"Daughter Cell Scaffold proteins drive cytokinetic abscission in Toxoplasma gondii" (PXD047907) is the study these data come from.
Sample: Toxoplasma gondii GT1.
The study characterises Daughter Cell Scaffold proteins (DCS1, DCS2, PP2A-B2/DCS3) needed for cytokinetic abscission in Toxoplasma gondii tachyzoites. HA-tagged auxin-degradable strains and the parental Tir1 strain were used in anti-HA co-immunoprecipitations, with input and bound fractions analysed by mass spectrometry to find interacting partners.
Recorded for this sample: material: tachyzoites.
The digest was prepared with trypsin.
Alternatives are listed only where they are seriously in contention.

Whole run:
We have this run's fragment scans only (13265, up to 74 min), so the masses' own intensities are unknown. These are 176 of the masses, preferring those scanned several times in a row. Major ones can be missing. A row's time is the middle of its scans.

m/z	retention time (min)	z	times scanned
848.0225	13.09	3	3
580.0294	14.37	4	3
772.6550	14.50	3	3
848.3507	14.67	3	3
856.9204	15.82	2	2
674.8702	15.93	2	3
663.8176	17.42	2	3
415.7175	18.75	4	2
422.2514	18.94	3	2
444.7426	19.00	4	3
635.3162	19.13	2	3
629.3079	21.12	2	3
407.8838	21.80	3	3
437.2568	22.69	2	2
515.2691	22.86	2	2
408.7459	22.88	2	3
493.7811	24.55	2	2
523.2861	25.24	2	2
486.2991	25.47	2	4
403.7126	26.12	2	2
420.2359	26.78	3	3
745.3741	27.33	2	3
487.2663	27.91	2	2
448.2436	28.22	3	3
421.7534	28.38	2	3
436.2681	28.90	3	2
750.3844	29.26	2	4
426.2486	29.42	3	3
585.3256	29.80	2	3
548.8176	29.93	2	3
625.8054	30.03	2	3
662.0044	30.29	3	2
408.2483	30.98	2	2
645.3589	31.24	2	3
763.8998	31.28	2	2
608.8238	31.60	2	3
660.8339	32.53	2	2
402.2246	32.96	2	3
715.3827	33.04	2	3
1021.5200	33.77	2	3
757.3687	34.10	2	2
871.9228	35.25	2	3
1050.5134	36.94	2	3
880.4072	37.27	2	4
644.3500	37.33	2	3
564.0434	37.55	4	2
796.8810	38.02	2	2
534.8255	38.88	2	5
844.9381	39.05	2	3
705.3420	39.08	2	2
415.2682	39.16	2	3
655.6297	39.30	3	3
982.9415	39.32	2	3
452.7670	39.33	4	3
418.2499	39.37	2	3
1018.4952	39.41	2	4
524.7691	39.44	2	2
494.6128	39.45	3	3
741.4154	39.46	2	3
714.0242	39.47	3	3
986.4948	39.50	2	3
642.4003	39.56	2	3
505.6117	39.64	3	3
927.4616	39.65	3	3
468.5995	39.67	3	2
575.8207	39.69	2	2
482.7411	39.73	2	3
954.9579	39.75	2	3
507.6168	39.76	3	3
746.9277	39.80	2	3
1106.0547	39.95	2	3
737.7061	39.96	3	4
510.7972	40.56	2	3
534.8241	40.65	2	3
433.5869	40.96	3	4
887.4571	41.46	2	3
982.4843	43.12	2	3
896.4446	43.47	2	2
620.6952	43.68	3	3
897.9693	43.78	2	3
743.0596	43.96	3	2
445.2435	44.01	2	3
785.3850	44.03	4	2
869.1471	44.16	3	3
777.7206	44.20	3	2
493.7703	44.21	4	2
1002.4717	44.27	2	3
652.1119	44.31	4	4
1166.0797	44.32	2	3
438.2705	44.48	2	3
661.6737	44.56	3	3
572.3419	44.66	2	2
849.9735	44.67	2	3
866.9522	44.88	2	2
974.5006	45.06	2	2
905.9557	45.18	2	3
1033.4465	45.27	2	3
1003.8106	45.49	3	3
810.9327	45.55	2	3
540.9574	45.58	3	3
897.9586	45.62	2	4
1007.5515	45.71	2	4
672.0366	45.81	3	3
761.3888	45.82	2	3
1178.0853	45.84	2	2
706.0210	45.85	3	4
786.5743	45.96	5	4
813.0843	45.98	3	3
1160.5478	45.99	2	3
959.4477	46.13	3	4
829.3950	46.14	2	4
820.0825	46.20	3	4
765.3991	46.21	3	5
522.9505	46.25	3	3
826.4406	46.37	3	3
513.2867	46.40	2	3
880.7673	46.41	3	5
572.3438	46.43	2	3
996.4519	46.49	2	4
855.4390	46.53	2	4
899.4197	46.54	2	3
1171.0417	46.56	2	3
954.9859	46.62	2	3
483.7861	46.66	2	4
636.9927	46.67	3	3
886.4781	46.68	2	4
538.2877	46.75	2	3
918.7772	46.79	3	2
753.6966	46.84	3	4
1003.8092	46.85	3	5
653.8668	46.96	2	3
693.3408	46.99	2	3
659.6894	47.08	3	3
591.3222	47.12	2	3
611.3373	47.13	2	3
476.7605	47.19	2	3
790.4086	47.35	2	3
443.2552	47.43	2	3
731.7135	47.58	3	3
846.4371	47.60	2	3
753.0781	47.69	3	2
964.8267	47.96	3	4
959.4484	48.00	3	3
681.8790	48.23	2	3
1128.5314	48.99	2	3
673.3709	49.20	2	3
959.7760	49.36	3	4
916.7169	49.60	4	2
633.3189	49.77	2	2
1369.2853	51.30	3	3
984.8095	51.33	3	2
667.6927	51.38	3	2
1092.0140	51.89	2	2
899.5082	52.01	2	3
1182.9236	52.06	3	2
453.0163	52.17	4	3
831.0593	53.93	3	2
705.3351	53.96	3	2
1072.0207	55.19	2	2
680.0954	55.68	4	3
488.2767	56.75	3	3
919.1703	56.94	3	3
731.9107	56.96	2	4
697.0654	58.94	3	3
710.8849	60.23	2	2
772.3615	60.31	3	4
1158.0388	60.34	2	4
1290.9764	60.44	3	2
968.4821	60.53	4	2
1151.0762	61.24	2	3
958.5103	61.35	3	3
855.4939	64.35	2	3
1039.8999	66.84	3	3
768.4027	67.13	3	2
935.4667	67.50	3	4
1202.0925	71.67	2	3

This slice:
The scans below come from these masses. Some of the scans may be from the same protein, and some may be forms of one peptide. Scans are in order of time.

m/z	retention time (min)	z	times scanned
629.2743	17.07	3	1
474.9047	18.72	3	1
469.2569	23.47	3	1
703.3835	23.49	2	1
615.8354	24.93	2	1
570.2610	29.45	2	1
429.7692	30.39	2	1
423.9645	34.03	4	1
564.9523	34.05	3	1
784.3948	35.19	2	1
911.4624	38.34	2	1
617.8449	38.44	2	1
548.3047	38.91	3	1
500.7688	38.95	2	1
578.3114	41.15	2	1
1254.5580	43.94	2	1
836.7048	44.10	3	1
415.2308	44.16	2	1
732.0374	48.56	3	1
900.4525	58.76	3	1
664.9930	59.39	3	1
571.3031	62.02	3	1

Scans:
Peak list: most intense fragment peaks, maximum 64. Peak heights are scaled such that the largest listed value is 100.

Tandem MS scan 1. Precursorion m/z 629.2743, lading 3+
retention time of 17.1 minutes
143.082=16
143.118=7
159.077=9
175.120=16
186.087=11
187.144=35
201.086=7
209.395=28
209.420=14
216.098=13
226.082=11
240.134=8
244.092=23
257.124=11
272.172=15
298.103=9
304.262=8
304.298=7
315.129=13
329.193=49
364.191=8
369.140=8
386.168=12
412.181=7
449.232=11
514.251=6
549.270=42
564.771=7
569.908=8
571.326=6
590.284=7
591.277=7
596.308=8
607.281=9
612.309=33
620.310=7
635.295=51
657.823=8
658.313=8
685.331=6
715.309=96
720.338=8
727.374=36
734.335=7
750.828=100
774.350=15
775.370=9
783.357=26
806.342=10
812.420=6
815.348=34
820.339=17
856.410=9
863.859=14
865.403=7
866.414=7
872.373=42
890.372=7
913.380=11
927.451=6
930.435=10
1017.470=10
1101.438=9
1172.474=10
Likeliest peptide: AANEAC(cam)GDAEREPGEPGR
Conf.: near certain
Alternative assignments: none
Protein: Uncharacterized protein (TGGT1_253020, S7VVV7)
Ion assignments: y14++ = 750.828 | y13++ = 715.309 | y12++ = 635.295 | y3+ = 329.193 | y16++ = 872.373 | y10++ = 549.270 | y15++ = 815.348 | y6+ = 612.309 | internal NE = 244.092 | b2+ = 143.082 | y1+ = 175.120 | y16-NH3++ = 863.859 | internal NE-CO = 216.098 | internal ANE = 315.129 | b4+ = 386.168 | internal NE-H2O = 226.082 | b3+ = 257.124 | y8++ = 449.232 | internal AN = 186.087 | y15-H2O++ = 806.342 | b4-NH3+ = 369.140 | internal EA = 201.086

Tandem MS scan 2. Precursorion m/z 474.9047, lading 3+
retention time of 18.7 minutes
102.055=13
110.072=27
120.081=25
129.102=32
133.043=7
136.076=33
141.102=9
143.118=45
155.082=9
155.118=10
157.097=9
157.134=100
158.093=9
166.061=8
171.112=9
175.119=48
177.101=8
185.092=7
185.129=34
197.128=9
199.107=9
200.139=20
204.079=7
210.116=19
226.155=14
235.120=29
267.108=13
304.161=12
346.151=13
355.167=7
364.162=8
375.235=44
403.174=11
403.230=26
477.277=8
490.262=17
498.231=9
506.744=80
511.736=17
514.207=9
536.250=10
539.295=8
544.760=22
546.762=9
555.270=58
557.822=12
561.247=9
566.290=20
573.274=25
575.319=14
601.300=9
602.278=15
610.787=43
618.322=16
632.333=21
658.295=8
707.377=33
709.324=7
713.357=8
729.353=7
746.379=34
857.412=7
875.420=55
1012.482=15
Likeliest peptide: ALEPHEQQDSLR
Conf.: near certain
Alternative assignments: none
Protein: Rhoptry neck protein RON2 (TGGT1_300100, S7UGV9)
Ion assignments: a2+ = 157.134 | y8++ = 506.744 | y9++ = 555.270 | y7+ = 875.420 | y1+ = 175.119 | y3+ = 375.235 | y10-H2O++ = 610.787 | b2+ = 185.129 | y6+ = 746.379 | internal PH = 235.120 | H immonium = 110.072 | y4+ = 490.262 | y5+ = 618.322 | y8+ = 1012.482 | internal HE = 267.108 | internal EPH-H2O = 346.151 | E immonium = 102.055 | y8-NH3++ = 498.231 | y5-NH3+ = 601.300 | y1-NH3+ = 158.093 | y9-NH3++ = 546.762 | internal EPH = 364.162 | y6-NH3+ = 729.353 | y7-H2O+ = 857.412

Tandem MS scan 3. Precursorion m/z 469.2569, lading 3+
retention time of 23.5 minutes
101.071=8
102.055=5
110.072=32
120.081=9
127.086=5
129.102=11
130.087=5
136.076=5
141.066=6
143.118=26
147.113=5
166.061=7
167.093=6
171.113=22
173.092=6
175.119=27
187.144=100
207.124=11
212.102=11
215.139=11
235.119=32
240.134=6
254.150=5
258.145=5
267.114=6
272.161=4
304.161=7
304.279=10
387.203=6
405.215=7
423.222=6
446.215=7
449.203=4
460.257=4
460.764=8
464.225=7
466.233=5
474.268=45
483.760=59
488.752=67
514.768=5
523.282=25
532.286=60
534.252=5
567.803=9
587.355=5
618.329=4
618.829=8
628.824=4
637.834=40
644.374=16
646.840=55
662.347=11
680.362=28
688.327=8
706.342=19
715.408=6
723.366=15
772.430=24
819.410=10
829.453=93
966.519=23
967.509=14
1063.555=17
Likeliest peptide: LGTAPHGGAGIGLER
Conf.: near certain
Alternative assignments: none
Protein: aspartate--tRNA ligase (TGGT1_202530, S7WAH7)
Ion assignments: y9+ = 829.453 | y11++ = 532.286 | y10++ = 483.760 | y14++ = 646.840 | y4+ = 474.268 | y14-H2O++ = 637.834 | internal PH = 235.119 | H immonium = 110.072 | y1+ = 175.119 | a2+ = 143.118 | y11-H2O++ = 523.282 | y8+ = 772.430 | y10+ = 966.519 | b2+ = 171.113 | y6+ = 644.374 | internal PH-CO = 207.124 | b10+ = 819.410 | y12++ = 567.803 | y2+ = 304.161 | y7+ = 715.408 | internal TA = 173.092 | b3-H2O+ = 254.150 | y5+ = 587.355 | E immonium = 102.055 | b3+ = 272.161 | y13++ = 618.329

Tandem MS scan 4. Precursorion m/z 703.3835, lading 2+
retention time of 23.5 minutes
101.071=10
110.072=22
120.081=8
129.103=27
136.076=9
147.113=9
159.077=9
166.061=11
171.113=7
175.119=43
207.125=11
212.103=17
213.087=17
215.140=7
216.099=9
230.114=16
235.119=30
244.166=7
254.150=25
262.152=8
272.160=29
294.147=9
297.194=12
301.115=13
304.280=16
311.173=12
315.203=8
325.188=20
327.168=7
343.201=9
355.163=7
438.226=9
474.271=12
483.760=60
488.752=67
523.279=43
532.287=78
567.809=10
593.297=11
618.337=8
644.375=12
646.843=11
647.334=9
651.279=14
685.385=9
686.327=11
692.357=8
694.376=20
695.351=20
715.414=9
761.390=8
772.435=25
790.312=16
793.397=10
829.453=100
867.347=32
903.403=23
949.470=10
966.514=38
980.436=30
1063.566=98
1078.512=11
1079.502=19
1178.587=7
Same neutral mass as scan 3, at another charge and at about the same time. The peaks in common include that scan's y8+, y9+, y10+, y10++, y11++, y12++, y13++ and y14++.
Likeliest peptide: LGTAPHGGAGIGLER
Conf.: near certain
Alternative assignments: none
Protein: aspartate--tRNA ligase (TGGT1_202530, S7WAH7)
Ion assignments: y9+ = 829.453 | y11+ = 1063.566 | y11++ = 532.287 | y10++ = 483.760 | y1+ = 175.119 | y11-H2O++ = 523.279 | y10+ = 966.514 | internal PH = 235.119 | b3+ = 272.160 | y8+ = 772.435 | b3-H2O+ = 254.150 | H immonium = 110.072 | b4-H2O+ = 325.188 | parent-H2O++ = 694.376 | internal GTA-H2O = 212.103 | internal GTA = 230.114 | y4+ = 474.271 | y6+ = 644.375 | y14++ = 646.843 | internal PH-CO = 207.125 | y12++ = 567.809 | y7+ = 715.414 | internal GT = 159.077 | b4+ = 343.201 | a4+ = 315.203 | y13++ = 618.337 | b2+ = 171.113 | a3+ = 244.166 | internal GTAP = 327.168

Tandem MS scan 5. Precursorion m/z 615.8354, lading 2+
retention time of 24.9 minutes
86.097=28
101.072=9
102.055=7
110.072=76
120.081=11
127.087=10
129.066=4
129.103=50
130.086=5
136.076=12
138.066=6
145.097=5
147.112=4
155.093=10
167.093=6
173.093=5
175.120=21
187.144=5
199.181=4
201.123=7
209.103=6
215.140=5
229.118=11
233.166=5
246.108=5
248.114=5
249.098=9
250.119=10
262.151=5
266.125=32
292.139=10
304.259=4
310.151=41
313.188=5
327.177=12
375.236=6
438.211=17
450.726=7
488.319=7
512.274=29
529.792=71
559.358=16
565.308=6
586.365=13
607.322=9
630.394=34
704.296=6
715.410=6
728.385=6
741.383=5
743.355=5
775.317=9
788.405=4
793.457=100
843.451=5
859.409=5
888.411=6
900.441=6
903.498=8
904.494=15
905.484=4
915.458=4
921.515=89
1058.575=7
Likeliest peptide: TAHQYAALLSR
Conf.: near certain
Alternative assignments: none
Protein: Proteasome subunit beta (TGGT1_280710, S7UUN4)
Ion assignments: y7+ = 793.457 | y8+ = 921.515 | H immonium = 110.072 | y9++ = 529.792 | b3+ = 310.151 | y6+ = 630.394 | internal HQ = 266.125 | L/I immonium = 86.097 | y1+ = 175.120 | b4+ = 438.211 | y5+ = 559.358 | y8-NH3+ = 904.494 | Y immonium = 136.076 | b3-H2O+ = 292.139 | Q immonium = 101.072 | parent-NH3++ = 607.322 | y8-H2O+ = 903.498 | y4+ = 488.319 | internal LS = 201.123 | y9+ = 1058.575 | internal AH = 209.103 | y3+ = 375.236 | y10++ = 565.308 | a2+ = 145.097 | y2+ = 262.151 | b2+ = 173.093 | b7+ = 743.355

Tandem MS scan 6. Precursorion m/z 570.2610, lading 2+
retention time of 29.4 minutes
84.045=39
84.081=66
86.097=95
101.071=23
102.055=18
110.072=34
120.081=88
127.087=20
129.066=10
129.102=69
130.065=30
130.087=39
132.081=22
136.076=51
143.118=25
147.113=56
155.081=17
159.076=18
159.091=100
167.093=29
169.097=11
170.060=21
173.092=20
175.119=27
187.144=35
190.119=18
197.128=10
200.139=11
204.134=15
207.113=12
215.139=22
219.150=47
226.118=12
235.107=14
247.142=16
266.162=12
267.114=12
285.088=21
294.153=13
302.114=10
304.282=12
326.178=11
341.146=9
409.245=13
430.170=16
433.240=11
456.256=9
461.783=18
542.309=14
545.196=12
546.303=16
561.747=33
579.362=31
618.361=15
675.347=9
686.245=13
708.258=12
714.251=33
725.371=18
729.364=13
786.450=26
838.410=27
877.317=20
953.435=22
Likeliest peptide: WDYEHYVK
Conf.: near certain
Alternative assignments: none
Protein: Proteasome subunit beta (TGGT1_280710, S7UUN4)
Ion assignments: W immonium = 159.091 | y1-H2O+ = 129.102 | K-NH3 immonium = 84.081 | y1+ = 147.113 | Y immonium = 136.076 | y1-NH3+ = 130.087 | E-H2O immonium = 84.045 | H immonium = 110.072 | parent-NH3++ = 561.747 | y6+ = 838.410 | y7+ = 953.435 | E immonium = 102.055 | y4+ = 546.303 | internal YEH = 430.170 | y3+ = 409.245 | internal DYEH = 545.196 | b2+ = 302.114 | y5+ = 675.347

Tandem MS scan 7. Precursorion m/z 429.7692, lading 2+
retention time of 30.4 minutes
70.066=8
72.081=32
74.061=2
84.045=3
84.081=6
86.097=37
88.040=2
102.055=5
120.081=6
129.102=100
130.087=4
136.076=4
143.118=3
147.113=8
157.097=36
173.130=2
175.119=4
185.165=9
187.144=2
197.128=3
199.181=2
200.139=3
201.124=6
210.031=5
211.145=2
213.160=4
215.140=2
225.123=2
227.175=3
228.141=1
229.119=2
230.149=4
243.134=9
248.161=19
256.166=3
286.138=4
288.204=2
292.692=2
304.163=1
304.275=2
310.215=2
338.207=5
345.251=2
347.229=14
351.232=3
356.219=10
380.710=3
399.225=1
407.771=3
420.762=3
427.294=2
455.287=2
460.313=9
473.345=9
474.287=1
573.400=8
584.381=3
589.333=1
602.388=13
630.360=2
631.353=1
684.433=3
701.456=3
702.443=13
Likeliest peptide: GVELLVTK
Conf.: near certain
Alternative assignments: none
Protein: aspartate--tRNA ligase (TGGT1_202530, S7WAH7)
Ion assignments: a2+ = 129.102 | L/I immonium = 86.097 | b2+ = 157.097 | V immonium = 72.081 | y2+ = 248.161 | y3+ = 347.229 | y6+ = 702.443 | internal ELL = 356.219 | y4+ = 460.313 | internal LV-CO = 185.165 | internal EL = 243.134 | y1+ = 147.113 | y5+ = 573.400 | K-NH3 immonium = 84.081 | internal VT = 201.124 | E immonium = 102.055 | internal ELL-H2O = 338.207 | internal LV = 213.160 | b3+ = 286.138 | y1-NH3+ = 130.087 | y2-H2O+ = 230.149 | E-H2O immonium = 84.045 | parent-H2O++ = 420.762 | y6-H2O+ = 684.433 | internal LL = 227.175 | internal LL-CO = 199.181 | internal EL-CO = 215.140 | internal VELL = 455.287 | T immonium = 74.061 | internal VT-CO = 173.130 | internal VE = 229.119 | internal EL-H2O = 225.123 | internal LLVT = 427.294 | b4+ = 399.225

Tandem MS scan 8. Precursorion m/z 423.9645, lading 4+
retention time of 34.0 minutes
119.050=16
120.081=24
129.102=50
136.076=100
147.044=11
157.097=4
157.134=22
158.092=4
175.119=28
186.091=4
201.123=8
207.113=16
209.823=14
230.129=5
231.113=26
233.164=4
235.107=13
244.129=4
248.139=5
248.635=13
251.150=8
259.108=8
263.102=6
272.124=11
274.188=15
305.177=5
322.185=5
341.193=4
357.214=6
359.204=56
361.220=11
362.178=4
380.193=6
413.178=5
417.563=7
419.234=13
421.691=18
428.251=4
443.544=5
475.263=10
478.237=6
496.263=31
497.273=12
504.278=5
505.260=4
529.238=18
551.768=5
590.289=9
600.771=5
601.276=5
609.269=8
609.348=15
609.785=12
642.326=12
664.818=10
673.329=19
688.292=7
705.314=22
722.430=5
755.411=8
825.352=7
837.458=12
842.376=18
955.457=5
Likeliest peptide: YALKDFLHDDNSVR
Conf.: near certain
Alternative assignments: none
Protein: Proteasome subunit beta (TGGT1_280710, S7UUN4)
Ion assignments: Y immonium = 136.076 | y1+ = 175.119 | F immonium = 120.081 | y6+ = 705.314 | y11++ = 673.329 | y7++ = 421.691 | y7+ = 842.376 | a2+ = 207.113 | y2+ = 274.188 | b2+ = 235.107 | y3+ = 361.220 | y4+ = 475.263 | y11-NH3++ = 664.818 | y5+ = 590.289 | internal LH = 251.150 | y7-NH3+ = 825.352 | y6-NH3+ = 688.292 | internal LKD = 357.214 | internal DF = 263.102 | y8++ = 478.237 | y7-NH3++ = 413.178 | internal LKDF = 504.278 | y9++ = 551.768 | b10-NH3++ = 601.276 | y10-NH3++ = 600.771 | y8+ = 955.457 | y1-NH3+ = 158.092 | internal ALKD = 428.251 | internal KD = 244.129
Likely also present: QFGVDILHPSR, charge 3, m/z 423.56; its peaks: y3+ = 359.204 | y4+ = 496.263 | y5+ = 609.348 | y6+ = 722.430 | y7+ = 837.458

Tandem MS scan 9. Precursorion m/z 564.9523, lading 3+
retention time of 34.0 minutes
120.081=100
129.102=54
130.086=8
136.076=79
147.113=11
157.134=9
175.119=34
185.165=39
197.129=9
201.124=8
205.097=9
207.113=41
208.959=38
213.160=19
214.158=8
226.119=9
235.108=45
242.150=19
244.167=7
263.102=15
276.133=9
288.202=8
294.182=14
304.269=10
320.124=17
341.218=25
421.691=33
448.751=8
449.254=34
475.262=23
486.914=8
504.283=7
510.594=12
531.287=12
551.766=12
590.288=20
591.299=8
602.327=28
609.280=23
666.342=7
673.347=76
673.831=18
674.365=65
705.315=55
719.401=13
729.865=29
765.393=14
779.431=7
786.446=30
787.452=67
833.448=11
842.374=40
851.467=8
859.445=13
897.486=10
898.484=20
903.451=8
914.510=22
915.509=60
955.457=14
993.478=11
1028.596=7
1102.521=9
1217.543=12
The same neutral mass as scan 8, in a different charge state and at about the same time. Recurring here: scan 8's y1+, y4+, y5+, y6+, y7+, y7++, y8+ and y9++.
Likeliest peptide: YALKDFLHDDNSVR
Conf.: near certain
Alternative assignments: none
Protein: Proteasome subunit beta (TGGT1_280710, S7UUN4)
Ion assignments: F immonium = 120.081 | Y immonium = 136.076 | y6+ = 705.315 | b2+ = 235.108 | a2+ = 207.113 | y7+ = 842.374 | y1+ = 175.119 | y7++ = 421.691 | y12++ = 729.865 | y10++ = 609.280 | y4+ = 475.262 | y5+ = 590.288 | internal DF = 263.102 | y13++ = 765.393 | y8+ = 955.457 | y13+++ = 510.594 | y9++ = 551.766 | y10+ = 1217.543 | b7-H2O+ = 833.448 | y9+ = 1102.521 | y12+++ = 486.914 | b7+ = 851.467 | internal LKDF = 504.283
Likely also present: VLQLAANLER, charge 2, m/z 563.83; its peaks: b2+ = 213.160 | b3+ = 341.218 | y4+ = 531.287 | y5+ = 602.327 | y7+ = 786.446 | y8+ = 914.510

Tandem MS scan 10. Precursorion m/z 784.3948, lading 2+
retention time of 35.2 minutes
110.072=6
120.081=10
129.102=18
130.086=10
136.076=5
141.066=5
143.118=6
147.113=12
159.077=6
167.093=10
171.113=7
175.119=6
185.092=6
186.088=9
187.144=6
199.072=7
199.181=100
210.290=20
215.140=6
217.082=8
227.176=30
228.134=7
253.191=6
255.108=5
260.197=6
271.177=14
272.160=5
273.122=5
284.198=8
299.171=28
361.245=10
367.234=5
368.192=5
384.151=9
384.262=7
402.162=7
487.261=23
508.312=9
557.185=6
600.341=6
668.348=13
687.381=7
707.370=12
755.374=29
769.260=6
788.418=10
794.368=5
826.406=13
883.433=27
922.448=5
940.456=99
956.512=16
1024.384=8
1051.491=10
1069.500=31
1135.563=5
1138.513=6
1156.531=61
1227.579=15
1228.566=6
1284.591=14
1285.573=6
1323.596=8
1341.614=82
Likeliest peptide: LIGGASEGGASC(cam)FTLK
Conf.: near certain
Alternative assignments: none
Protein: aspartate--tRNA ligase (TGGT1_202530, S7WAH7)
Ion assignments: a2+ = 199.181 | y9+ = 940.456 | y14+ = 1341.614 | y11+ = 1156.531 | y10+ = 1069.500 | b2+ = 227.176 | y6+ = 755.374 | internal IGGA = 299.171 | y8+ = 883.433 | y1-H2O+ = 129.102 | y12+ = 1227.579 | y13+ = 1284.591 | y5+ = 668.348 | y7+ = 826.406 | y1+ = 147.113 | y1-NH3+ = 130.086 | y3+ = 361.245 | y10-H2O+ = 1051.491 | F immonium = 120.081 | internal GGA = 186.088 | y4+ = 508.312 | b3+ = 284.198 | y14-H2O+ = 1323.596 | internal SE = 217.082 | internal SE-H2O = 199.072 | internal IGG = 228.134 | internal IG = 171.113 | internal TL-CO = 187.144 | internal TL = 215.140 | internal IG-CO = 143.118 | y11-H2O+ = 1138.513 | y2+ = 260.197 | y9-H2O+ = 922.448 | internal GGAS = 273.122
Likely also present: SALTPSAPDPDGDGDPATSLPSQR, charge 3, m/z 784.71; its peaks: b2+ = 159.077 | y1+ = 175.119 | b3+ = 272.160 | y4+ = 487.261 | y6+ = 687.381 | y9+ = 956.512

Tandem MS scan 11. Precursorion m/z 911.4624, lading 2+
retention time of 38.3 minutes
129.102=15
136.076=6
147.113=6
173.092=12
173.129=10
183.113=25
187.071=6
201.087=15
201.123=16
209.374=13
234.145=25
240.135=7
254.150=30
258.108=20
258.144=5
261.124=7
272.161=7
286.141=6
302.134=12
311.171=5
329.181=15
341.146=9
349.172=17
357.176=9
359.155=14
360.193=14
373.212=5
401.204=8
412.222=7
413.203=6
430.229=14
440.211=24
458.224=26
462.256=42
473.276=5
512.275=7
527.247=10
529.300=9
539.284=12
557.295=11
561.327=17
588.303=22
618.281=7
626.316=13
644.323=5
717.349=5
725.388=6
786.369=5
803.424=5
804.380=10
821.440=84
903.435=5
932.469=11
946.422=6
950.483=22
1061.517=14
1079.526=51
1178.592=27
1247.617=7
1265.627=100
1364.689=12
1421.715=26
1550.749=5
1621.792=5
Likeliest peptide: VTAEGVSVEEPYVLDSK
Conf.: near certain
Alternative assignments: none
Protein: Proteasome subunit beta (TGGT1_280710, S7UUN4)
Ion assignments: y11+ = 1265.627 | y7+ = 821.440 | y9+ = 1079.526 | y4+ = 462.256 | b3-H2O+ = 254.150 | y10+ = 1178.592 | b5+ = 458.224 | y13+ = 1421.715 | b2-H2O+ = 183.113 | y2+ = 234.145 | b5-H2O+ = 440.211 | y8+ = 950.483 | internal PYVLD = 588.303 | internal AEG = 258.108 | y3+ = 349.172 | y5+ = 561.327 | b2+ = 201.123 | y1-H2O+ = 129.102 | internal AE = 201.087 | a5+ = 430.229 | internal TAEG = 359.155 | y9-H2O+ = 1061.517 | internal PYV = 360.193 | b7-H2O+ = 626.316 | internal TA = 173.092 | y12+ = 1364.689 | internal TAE = 302.134 | b6-H2O+ = 539.284 | b6+ = 557.295 | y8-H2O+ = 932.469 | a2+ = 173.129 | internal AEGV = 357.176 | a6+ = 529.300 | b4+ = 401.204 | internal PY = 261.124 | y11-H2O+ = 1247.617 | b3+ = 272.161 | internal EG = 187.071 | Y immonium = 136.076 | internal EGV = 286.141 | y1+ = 147.113 | b8-H2O+ = 725.388 | y15+ = 1621.792 | y7-H2O+ = 803.424 | y14+ = 1550.749 | b7+ = 644.323 | internal PYVL = 473.276

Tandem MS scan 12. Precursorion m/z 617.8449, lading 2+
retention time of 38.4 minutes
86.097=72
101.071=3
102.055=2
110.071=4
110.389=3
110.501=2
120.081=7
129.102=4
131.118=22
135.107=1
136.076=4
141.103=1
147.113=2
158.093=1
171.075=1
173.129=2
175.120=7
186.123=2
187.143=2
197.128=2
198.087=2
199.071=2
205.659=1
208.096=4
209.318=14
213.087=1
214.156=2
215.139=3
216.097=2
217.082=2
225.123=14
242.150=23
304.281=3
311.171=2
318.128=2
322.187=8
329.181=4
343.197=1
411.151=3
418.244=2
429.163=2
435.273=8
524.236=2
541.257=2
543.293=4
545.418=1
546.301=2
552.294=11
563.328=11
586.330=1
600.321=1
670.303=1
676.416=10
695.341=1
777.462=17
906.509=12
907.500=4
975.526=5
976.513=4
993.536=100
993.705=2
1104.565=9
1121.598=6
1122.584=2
Likeliest peptide: IQSETLQLFR
Conf.: near certain
Alternative assignments: none
Protein: aspartate--tRNA ligase (TGGT1_202530, S7WAH7)
Ion assignments: y8+ = 993.536 | L/I immonium = 86.097 | b2+ = 242.150 | y6+ = 777.462 | b2-NH3+ = 225.123 | y7+ = 906.509 | y9-H2O++ = 552.294 | y4+ = 563.328 | y5+ = 676.416 | y9-NH3+ = 1104.565 | y2+ = 322.187 | y3+ = 435.273 | y1+ = 175.120 | F immonium = 120.081 | y9+ = 1121.598 | y8-H2O+ = 975.526 | y8-NH3+ = 976.513 | b3+ = 329.181 | Q immonium = 101.071 | internal TL = 215.139 | internal TL-CO = 187.143 | E immonium = 102.055 | internal QS = 216.097 | y4-NH3+ = 546.301 | internal SET = 318.128 | internal SE = 217.082 | internal SE-H2O = 199.071 | a2+ = 214.156 | internal QS-H2O = 198.087 | y3-NH3+ = 418.244 | b5-H2O+ = 541.257 | internal TL-H2O = 197.128 | b3-H2O+ = 311.171 | y1-NH3+ = 158.093 | internal TLQ = 343.197

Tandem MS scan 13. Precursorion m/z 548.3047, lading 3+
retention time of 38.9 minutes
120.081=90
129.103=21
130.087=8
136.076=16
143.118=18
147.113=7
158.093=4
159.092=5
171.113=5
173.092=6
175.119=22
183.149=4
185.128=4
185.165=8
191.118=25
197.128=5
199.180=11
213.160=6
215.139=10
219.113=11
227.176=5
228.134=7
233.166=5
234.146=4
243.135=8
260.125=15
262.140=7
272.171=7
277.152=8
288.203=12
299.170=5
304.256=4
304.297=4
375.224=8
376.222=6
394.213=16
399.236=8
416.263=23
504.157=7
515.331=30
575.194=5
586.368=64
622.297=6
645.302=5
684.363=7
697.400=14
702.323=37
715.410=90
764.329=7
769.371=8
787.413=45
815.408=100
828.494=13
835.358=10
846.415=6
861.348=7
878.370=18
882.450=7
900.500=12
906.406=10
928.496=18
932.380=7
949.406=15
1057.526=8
Likeliest peptide: MLRDEGLIEAVQLR
Conf.: near certain
Alternative assignments: none
Protein: Rhoptry neck protein RON2 (TGGT1_300100, S7UGV9)
Ion assignments: b7+ = 815.408 | y6+ = 715.410 | y5+ = 586.368 | a7+ = 787.413 | b6+ = 702.323 | y4+ = 515.331 | y3+ = 416.263 | y1+ = 175.119 | b8+ = 928.496 | internal GL-CO = 143.118 | y6-H2O+ = 697.400 | y7+ = 828.494 | a8+ = 900.500 | y2+ = 288.203 | internal LI-CO = 199.180 | internal IE-CO = 215.139 | y3-NH3+ = 399.236 | internal IE = 243.135 | internal VQ = 228.134 | b5+ = 645.302 | internal AVQ = 299.170 | internal LI = 227.176 | internal GL = 171.113 | y1-NH3+ = 158.093

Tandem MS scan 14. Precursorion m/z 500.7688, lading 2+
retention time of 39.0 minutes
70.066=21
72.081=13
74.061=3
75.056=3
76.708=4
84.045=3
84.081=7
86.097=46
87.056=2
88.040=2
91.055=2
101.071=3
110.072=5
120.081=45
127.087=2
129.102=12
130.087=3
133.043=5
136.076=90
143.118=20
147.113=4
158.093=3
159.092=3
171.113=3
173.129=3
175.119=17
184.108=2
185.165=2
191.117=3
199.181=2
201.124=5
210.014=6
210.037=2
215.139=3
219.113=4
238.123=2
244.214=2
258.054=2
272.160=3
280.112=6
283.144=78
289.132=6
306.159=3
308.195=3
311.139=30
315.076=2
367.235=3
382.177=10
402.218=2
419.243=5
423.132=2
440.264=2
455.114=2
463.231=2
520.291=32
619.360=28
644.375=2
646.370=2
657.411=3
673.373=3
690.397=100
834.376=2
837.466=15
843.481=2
Likeliest peptide: YFAVTLMR
Conf.: near certain
Alternative assignments: none
Protein: Proteasome subunit beta (TGGT1_280710, S7UUN4)
Ion assignments: y6+ = 690.397 | Y immonium = 136.076 | a2+ = 283.144 | L/I immonium = 86.097 | F immonium = 120.081 | y4+ = 520.291 | b2+ = 311.139 | y5+ = 619.360 | internal AV-CO = 143.118 | y1+ = 175.119 | y7+ = 837.466 | V immonium = 72.081 | b3+ = 382.177 | y2-NH3+ = 289.132 | y3+ = 419.243 | internal VT = 201.124 | internal FA = 219.113 | internal TL = 215.139 | internal AV = 171.113 | y2+ = 306.159 | internal AVT = 272.160 | internal VT-CO = 173.129 | internal FA-CO = 191.117 | y1-NH3+ = 158.093 | T immonium = 74.061 | y6-NH3+ = 673.373 | y3-NH3+ = 402.218 | b4-H2O+ = 463.231

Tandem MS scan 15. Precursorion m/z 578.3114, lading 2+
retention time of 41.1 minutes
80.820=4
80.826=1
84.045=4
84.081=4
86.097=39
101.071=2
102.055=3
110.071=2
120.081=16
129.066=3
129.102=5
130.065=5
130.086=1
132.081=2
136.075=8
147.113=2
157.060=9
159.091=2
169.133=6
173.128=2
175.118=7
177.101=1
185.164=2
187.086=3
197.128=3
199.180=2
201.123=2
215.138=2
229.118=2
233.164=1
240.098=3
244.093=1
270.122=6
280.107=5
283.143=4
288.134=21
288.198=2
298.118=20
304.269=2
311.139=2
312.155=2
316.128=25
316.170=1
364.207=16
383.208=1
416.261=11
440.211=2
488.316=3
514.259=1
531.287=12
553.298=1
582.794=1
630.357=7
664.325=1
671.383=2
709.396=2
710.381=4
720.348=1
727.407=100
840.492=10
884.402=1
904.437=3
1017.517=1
Likeliest peptide: EWIPVDQLR
Conf.: near certain
Alternative assignments: none
Protein: aspartate--tRNA ligase (TGGT1_202530, S7WAH7)
Ion assignments: y6+ = 727.407 | L/I immonium = 86.097 | b2+ = 316.128 | a2+ = 288.134 | b2-H2O+ = 298.118 | y6++ = 364.207 | y4+ = 531.287 | y3+ = 416.261 | y7+ = 840.492 | y5+ = 630.357 | y1+ = 175.118 | internal PV-CO = 169.133 | y6-NH3+ = 710.381 | E-H2O immonium = 84.045 | internal PV = 197.128 | a1+ = 102.055 | internal PVD = 312.155 | internal PVDQ = 440.211 | y2+ = 288.198 | W immonium = 159.091 | y6-H2O+ = 709.396 | Q immonium = 101.071 | internal PVDQL = 553.298 | y4-NH3+ = 514.259 | internal DQ = 244.093

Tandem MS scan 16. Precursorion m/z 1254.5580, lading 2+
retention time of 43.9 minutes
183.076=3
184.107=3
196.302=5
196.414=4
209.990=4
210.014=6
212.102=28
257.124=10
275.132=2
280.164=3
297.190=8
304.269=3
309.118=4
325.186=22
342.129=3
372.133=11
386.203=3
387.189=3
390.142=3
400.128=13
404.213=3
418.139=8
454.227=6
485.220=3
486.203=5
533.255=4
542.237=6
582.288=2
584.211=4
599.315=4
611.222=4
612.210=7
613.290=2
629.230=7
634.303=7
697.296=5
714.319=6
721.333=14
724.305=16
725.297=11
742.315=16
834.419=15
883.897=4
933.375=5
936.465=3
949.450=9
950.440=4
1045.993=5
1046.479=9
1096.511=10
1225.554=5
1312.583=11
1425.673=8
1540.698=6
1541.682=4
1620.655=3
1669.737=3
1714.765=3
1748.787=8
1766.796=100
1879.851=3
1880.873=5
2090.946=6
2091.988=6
Likeliest peptide: EAGC(cam)PNIPEDLSEFDLSTEQEK
Conf.: near certain
Alternative assignments: none
Protein: aspartate--tRNA ligase (TGGT1_202530, S7WAH7)
Ion assignments: y15+ = 1766.796 | internal PN = 212.102 | internal PNI = 325.186 | b7+ = 742.315 | b7-H2O+ = 724.305 | y7+ = 834.419 | y6+ = 721.333 | b4-H2O+ = 400.128 | b7-NH3+ = 725.297 | y11+ = 1312.583 | internal C(cam)PN = 372.133 | y9+ = 1096.511 | y8+ = 949.450 | y12+ = 1425.673 | b4+ = 418.139 | y15-H2O+ = 1748.787 | y5+ = 634.303 | b6-NH3+ = 612.210 | b6+ = 629.230 | y18+ = 2090.946 | internal NIPE = 454.227 | y13+ = 1540.698 | a7+ = 714.319 | y10+ = 1225.554 | y18++ = 1045.993 | y4+ = 533.255 | y15++ = 883.897 | b6-H2O+ = 611.222 | y16+ = 1879.851 | a4+ = 390.142 | y14+ = 1669.737 | internal PED = 342.129 | y3+ = 404.213 | y3-H2O+ = 386.203 | internal PN-CO = 184.107 | y3-NH3+ = 387.189 | b2-H2O+ = 183.076 | internal C(cam)PNI = 485.220

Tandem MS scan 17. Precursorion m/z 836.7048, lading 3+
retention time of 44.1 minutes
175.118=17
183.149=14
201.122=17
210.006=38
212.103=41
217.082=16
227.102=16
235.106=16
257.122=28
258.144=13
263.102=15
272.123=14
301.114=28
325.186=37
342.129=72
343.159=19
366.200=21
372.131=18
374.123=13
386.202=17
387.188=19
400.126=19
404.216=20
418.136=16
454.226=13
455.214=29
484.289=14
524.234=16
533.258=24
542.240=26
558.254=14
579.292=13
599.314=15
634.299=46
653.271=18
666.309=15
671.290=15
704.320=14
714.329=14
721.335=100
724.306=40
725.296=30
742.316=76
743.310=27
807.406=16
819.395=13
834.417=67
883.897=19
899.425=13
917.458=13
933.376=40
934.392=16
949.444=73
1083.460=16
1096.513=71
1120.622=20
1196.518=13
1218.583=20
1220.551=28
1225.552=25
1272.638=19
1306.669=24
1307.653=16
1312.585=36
Same neutral mass as scan 16, at another charge and at about the same time. The peaks in common include scan 16's y5+, y6+, y7+, y8+, y9+, y10+, y11+ and y15++.
Likeliest peptide: EAGC(cam)PNIPEDLSEFDLSTEQEK
Conf.: near certain
Alternative assignments: none
Protein: aspartate--tRNA ligase (TGGT1_202530, S7WAH7)
Ion assignments: y6+ = 721.335 | b7+ = 742.316 | y8+ = 949.444 | internal PED = 342.129 | y9+ = 1096.513 | y7+ = 834.417 | y5+ = 634.299 | internal PN = 212.103 | b7-H2O+ = 724.306 | internal PNI = 325.186 | y11+ = 1312.585 | b7-NH3+ = 725.296 | internal IPED = 455.214 | internal PEDLS = 542.240 | y10+ = 1225.552 | y4+ = 533.258 | y3+ = 404.216 | b4-H2O+ = 400.126 | y15++ = 883.897 | y3-NH3+ = 387.188 | internal C(cam)PN = 372.131 | internal LS = 201.122 | y3-H2O+ = 386.202 | internal SE = 217.082 | b4+ = 418.136 | internal FD-CO = 235.106 | internal PE = 227.102 | internal PEDLSE = 671.290 | internal PNIPED = 666.309 | internal FD = 263.102 | b11+ = 1196.518 | internal NIPE = 454.226 | y2-H2O+ = 258.144

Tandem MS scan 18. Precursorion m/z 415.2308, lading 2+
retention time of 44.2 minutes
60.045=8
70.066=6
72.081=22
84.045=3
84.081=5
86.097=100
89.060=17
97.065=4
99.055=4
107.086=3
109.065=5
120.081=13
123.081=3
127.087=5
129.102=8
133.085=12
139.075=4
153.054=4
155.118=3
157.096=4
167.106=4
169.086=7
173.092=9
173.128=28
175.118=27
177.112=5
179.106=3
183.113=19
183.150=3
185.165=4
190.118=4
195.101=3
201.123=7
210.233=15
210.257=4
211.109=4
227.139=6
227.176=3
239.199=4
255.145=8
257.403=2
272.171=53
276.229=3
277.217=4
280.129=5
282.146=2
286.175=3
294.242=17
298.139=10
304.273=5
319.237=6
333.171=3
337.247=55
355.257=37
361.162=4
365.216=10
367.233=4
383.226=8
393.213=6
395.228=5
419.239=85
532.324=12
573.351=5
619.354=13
Likeliest peptide: (pyro)-QVSLFPR
Conf.: near certain
Alternative assignments: none
Protein: aspartate--tRNA ligase (TGGT1_202530, S7WAH7)
Ion assignments: L/I immonium = 86.097 | y3+ = 419.239 | y2+ = 272.171 | internal SL-CO = 173.128 | y1+ = 175.118 | V immonium = 72.081 | a2+ = 183.113 | F immonium = 120.081 | y5+ = 619.354 | y4+ = 532.324 | b3+ = 298.139 | y2-NH3+ = 255.145 | S immonium = 60.045 | internal SL = 201.123 | P immonium = 70.066 | b4-H2O+ = 393.213 | b3-H2O+ = 280.129 | b2+ = 211.109 | a1+ = 84.045

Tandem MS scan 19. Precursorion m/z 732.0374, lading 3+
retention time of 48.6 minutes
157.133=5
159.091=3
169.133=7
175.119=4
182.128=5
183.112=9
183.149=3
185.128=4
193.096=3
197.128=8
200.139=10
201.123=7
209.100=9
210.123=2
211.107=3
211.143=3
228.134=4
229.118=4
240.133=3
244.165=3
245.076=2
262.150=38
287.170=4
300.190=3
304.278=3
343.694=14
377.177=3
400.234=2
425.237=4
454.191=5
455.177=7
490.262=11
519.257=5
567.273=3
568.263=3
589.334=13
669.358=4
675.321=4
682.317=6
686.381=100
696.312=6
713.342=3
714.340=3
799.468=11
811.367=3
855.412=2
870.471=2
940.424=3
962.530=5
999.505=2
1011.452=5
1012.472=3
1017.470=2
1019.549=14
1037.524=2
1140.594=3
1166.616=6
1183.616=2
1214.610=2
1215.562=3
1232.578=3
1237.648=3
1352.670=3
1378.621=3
Likeliest peptide: QVEDLEKDAFGYLPVIDSR
Conf.: near certain
Alternative assignments: none
Protein: aspartate--tRNA ligase (TGGT1_202530, S7WAH7)
Ion assignments: y6+ = 686.381 | y2+ = 262.150 | y9+ = 1019.549 | y6++ = 343.694 | y5+ = 589.334 | y4+ = 490.262 | y7+ = 799.468 | a2+ = 200.139 | internal PV = 197.128 | internal PV-CO = 169.133 | b4-NH3+ = 455.177 | internal VE-CO = 201.123 | y10+ = 1166.616 | b9-NH3+ = 1011.452 | y8+ = 962.530 | b4-H2O+ = 454.191 | b2+ = 228.134 | y1+ = 175.119 | internal PVID = 425.237 | y6-NH3+ = 669.358 | internal VE = 229.118 | y3+ = 377.177 | internal LP = 211.143 | b8-NH3+ = 940.424 | internal LP-CO = 183.149 | b5-NH3+ = 568.263 | b5-H2O+ = 567.273 | y11+ = 1237.648 | b2-NH3+ = 211.107 | b11-NH3+ = 1215.562 | b12-NH3+ = 1378.621 | b11+ = 1232.578 | internal ED = 245.076 | b2-H2O+ = 210.123 | y7++ = 400.234

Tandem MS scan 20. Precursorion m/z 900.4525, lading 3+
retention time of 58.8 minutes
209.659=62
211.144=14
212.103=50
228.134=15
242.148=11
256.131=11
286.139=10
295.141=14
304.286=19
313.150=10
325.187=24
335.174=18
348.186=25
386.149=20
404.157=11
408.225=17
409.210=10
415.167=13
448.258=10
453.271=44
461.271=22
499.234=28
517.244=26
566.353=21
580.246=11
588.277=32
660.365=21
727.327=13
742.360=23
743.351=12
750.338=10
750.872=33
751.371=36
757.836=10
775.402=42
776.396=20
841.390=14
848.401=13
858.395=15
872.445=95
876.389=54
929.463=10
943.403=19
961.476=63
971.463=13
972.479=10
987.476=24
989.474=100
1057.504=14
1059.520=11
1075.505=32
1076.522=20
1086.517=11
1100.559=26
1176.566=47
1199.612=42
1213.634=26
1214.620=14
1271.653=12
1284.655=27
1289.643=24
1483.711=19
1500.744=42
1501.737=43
Likeliest peptide: LPEGMSFGGIPIPNLTNWDAQLNSK
Conf.: near certain
Alternative assignments: none
Protein: Rhoptry neck protein RON2 (TGGT1_300100, S7UGV9)
Ion assignments: b10+ = 989.474 | y8+ = 961.476 | b9+ = 876.389 | internal PN = 212.103 | y10+ = 1176.566 | y13+ isotope = 1501.737 | y13+ = 1500.744 | b12+ = 1199.612 | y7+ = 775.402 | y13++ isotope = 751.371 | y13++ = 750.872 | y9+ = 1075.505 | y3+ = 348.186 | y11+ = 1289.643 | internal IPN = 325.187 | y13-NH3++ = 742.360 | y4+ = 461.271 | y6+ = 660.365 | y13-NH3+ = 1483.711 | internal NL = 228.134 | y9-H2O+ = 1057.504 | b2+ = 211.144 | a9+ = 848.401 | b10-H2O+ = 971.463 | internal PEGM = 415.167 | internal QL = 242.148 | b11+ = 1086.517

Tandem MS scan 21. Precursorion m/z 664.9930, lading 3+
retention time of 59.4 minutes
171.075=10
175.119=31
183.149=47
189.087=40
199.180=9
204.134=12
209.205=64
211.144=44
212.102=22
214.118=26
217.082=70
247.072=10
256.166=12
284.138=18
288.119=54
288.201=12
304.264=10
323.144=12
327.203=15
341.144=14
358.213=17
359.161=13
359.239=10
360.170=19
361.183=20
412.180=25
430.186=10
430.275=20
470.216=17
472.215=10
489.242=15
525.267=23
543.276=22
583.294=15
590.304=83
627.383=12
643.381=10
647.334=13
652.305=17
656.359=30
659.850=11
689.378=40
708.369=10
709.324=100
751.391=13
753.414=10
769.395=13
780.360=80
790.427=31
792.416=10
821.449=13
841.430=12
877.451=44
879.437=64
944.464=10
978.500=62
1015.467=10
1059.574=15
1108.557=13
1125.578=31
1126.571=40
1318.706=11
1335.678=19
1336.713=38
Likeliest peptide: MDPWWLSVVVAGYQGER
Conf.: near certain
Alternative assignments: none
Protein: Proteasome subunit beta (TGGT1_280710, S7UUN4)
Ion assignments: y6+ = 709.324 | y7+ = 780.360 | y8+ = 879.437 | y9+ = 978.500 | y1+ = 175.119 | y3+ = 361.183 | internal PWW = 470.216 | y5+ = 652.305 | internal VVAG = 327.203 | y4+ = 489.242 | b2+ = 247.072 | b8+ = 1015.467 | y4-NH3+ = 472.215
Likely also present: SEAAALLPLFTSTVC(cam)AALR, charge 3, m/z 664.36; its peaks: b2+ = 217.082 | b3+ = 288.119 | y2+ = 288.201 | y3+ = 359.239 | y4+ = 430.275 | b6+ = 543.276 | y5+ = 590.304 | b7+ = 656.359 | y6+ = 689.378 | b8+ = 753.414 | y7+ = 790.427 | y8+ = 877.451 | y10+ = 1125.578

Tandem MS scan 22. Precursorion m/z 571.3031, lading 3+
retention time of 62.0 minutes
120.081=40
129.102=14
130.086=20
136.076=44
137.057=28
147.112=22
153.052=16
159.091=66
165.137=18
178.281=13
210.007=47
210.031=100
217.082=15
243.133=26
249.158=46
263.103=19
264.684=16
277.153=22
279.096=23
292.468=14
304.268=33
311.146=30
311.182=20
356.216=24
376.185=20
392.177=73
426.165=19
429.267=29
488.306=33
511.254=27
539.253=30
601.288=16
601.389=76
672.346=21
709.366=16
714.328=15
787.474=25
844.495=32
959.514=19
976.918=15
Likeliest peptide: LYDFITDGWLELVK
Conf.: near certain
Alternative assignments: none
Protein: Rhoptry neck protein RON2 (TGGT1_300100, S7UGV9)
Ion assignments: y5+ = 601.389 | b3+ = 392.177 | W immonium = 159.091 | a2+ = 249.158 | Y immonium = 136.076 | F immonium = 120.081 | y4+ = 488.306 | y7+ = 844.495 | b4+ = 539.253 | a4+ = 511.254 | internal LE = 243.133 | y6+ = 787.474 | internal LEL = 356.216 | internal YD = 279.096 | y1+ = 147.112 | b2+ = 277.153 | internal DFI = 376.185 | y1-NH3+ = 130.086 | internal YDF = 426.165 | internal DF = 263.103 | y8+ = 959.514 | y12-H2O++ = 709.366 | internal TD = 217.082 | y1-H2O+ = 129.102

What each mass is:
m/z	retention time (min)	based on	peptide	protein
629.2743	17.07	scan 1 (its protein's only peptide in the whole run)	AANEAC(cam)GDAEREPGEPGR	Uncharacterized protein (S7VVV7) (rests on one peptide)
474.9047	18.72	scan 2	ALEPHEQQDSLR	Rhoptry neck protein RON2 (S7UGV9)
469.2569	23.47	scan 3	LGTAPHGGAGIGLER	aspartate--tRNA ligase (S7WAH7)
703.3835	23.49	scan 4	LGTAPHGGAGIGLER	aspartate--tRNA ligase (S7WAH7)
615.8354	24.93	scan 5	TAHQYAALLSR	Proteasome subunit beta (S7UUN4)
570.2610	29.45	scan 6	WDYEHYVK	Proteasome subunit beta (S7UUN4)
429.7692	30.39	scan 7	GVELLVTK	aspartate--tRNA ligase (S7WAH7)
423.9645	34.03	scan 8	YALKDFLHDDNSVR	Proteasome subunit beta (S7UUN4)
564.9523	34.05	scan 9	YALKDFLHDDNSVR	Proteasome subunit beta (S7UUN4)
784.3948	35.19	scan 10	LIGGASEGGASC(cam)FTLK	aspartate--tRNA ligase (S7WAH7)
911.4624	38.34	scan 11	VTAEGVSVEEPYVLDSK	Proteasome subunit beta (S7UUN4)
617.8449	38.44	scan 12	IQSETLQLFR	aspartate--tRNA ligase (S7WAH7)
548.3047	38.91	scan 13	MLRDEGLIEAVQLR	Rhoptry neck protein RON2 (S7UGV9)
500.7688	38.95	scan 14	YFAVTLMR	Proteasome subunit beta (S7UUN4)
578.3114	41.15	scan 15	EWIPVDQLR	aspartate--tRNA ligase (S7WAH7)
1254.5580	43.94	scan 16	EAGC(cam)PNIPEDLSEFDLSTEQEK	aspartate--tRNA ligase (S7WAH7)
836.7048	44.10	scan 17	EAGC(cam)PNIPEDLSEFDLSTEQEK	aspartate--tRNA ligase (S7WAH7)
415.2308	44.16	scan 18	(pyro)-QVSLFPR	aspartate--tRNA ligase (S7WAH7)
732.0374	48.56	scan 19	QVEDLEKDAFGYLPVIDSR	aspartate--tRNA ligase (S7WAH7)
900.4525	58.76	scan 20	LPEGMSFGGIPIPNLTNWDAQLNSK	Rhoptry neck protein RON2 (S7UGV9)
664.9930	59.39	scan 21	MDPWWLSVVVAGYQGER	Proteasome subunit beta (S7UUN4)
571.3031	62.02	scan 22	LYDFITDGWLELVK	Rhoptry neck protein RON2 (S7UGV9)

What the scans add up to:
- Scans 2, 13, 20 and 22: 4 peptides of Rhoptry neck protein RON2 (TGGT1_300100, S7UGV9). These scans cover residues 171-184, 556-567, 929-953 and 1067-1080 of its 1479 residues.
- Scans 3, 4, 7, 10, 12, 15, 16, 17, 18 and 19: 8 peptides of aspartate--tRNA ligase (TGGT1_202530, S7WAH7). These scans cover residues 291-309, 315-323, 404-411, 466-475, 491-506, 625-646, 733-747 and 760-766 of its 773 residues.
- Scans 5, 6, 8, 9, 11, 14 and 21: 6 peptides of Proteasome subunit beta (TGGT1_280710, S7UUN4). These scans cover residues 97-121, 130-146, 184-191 and 230-254 of its 266 residues.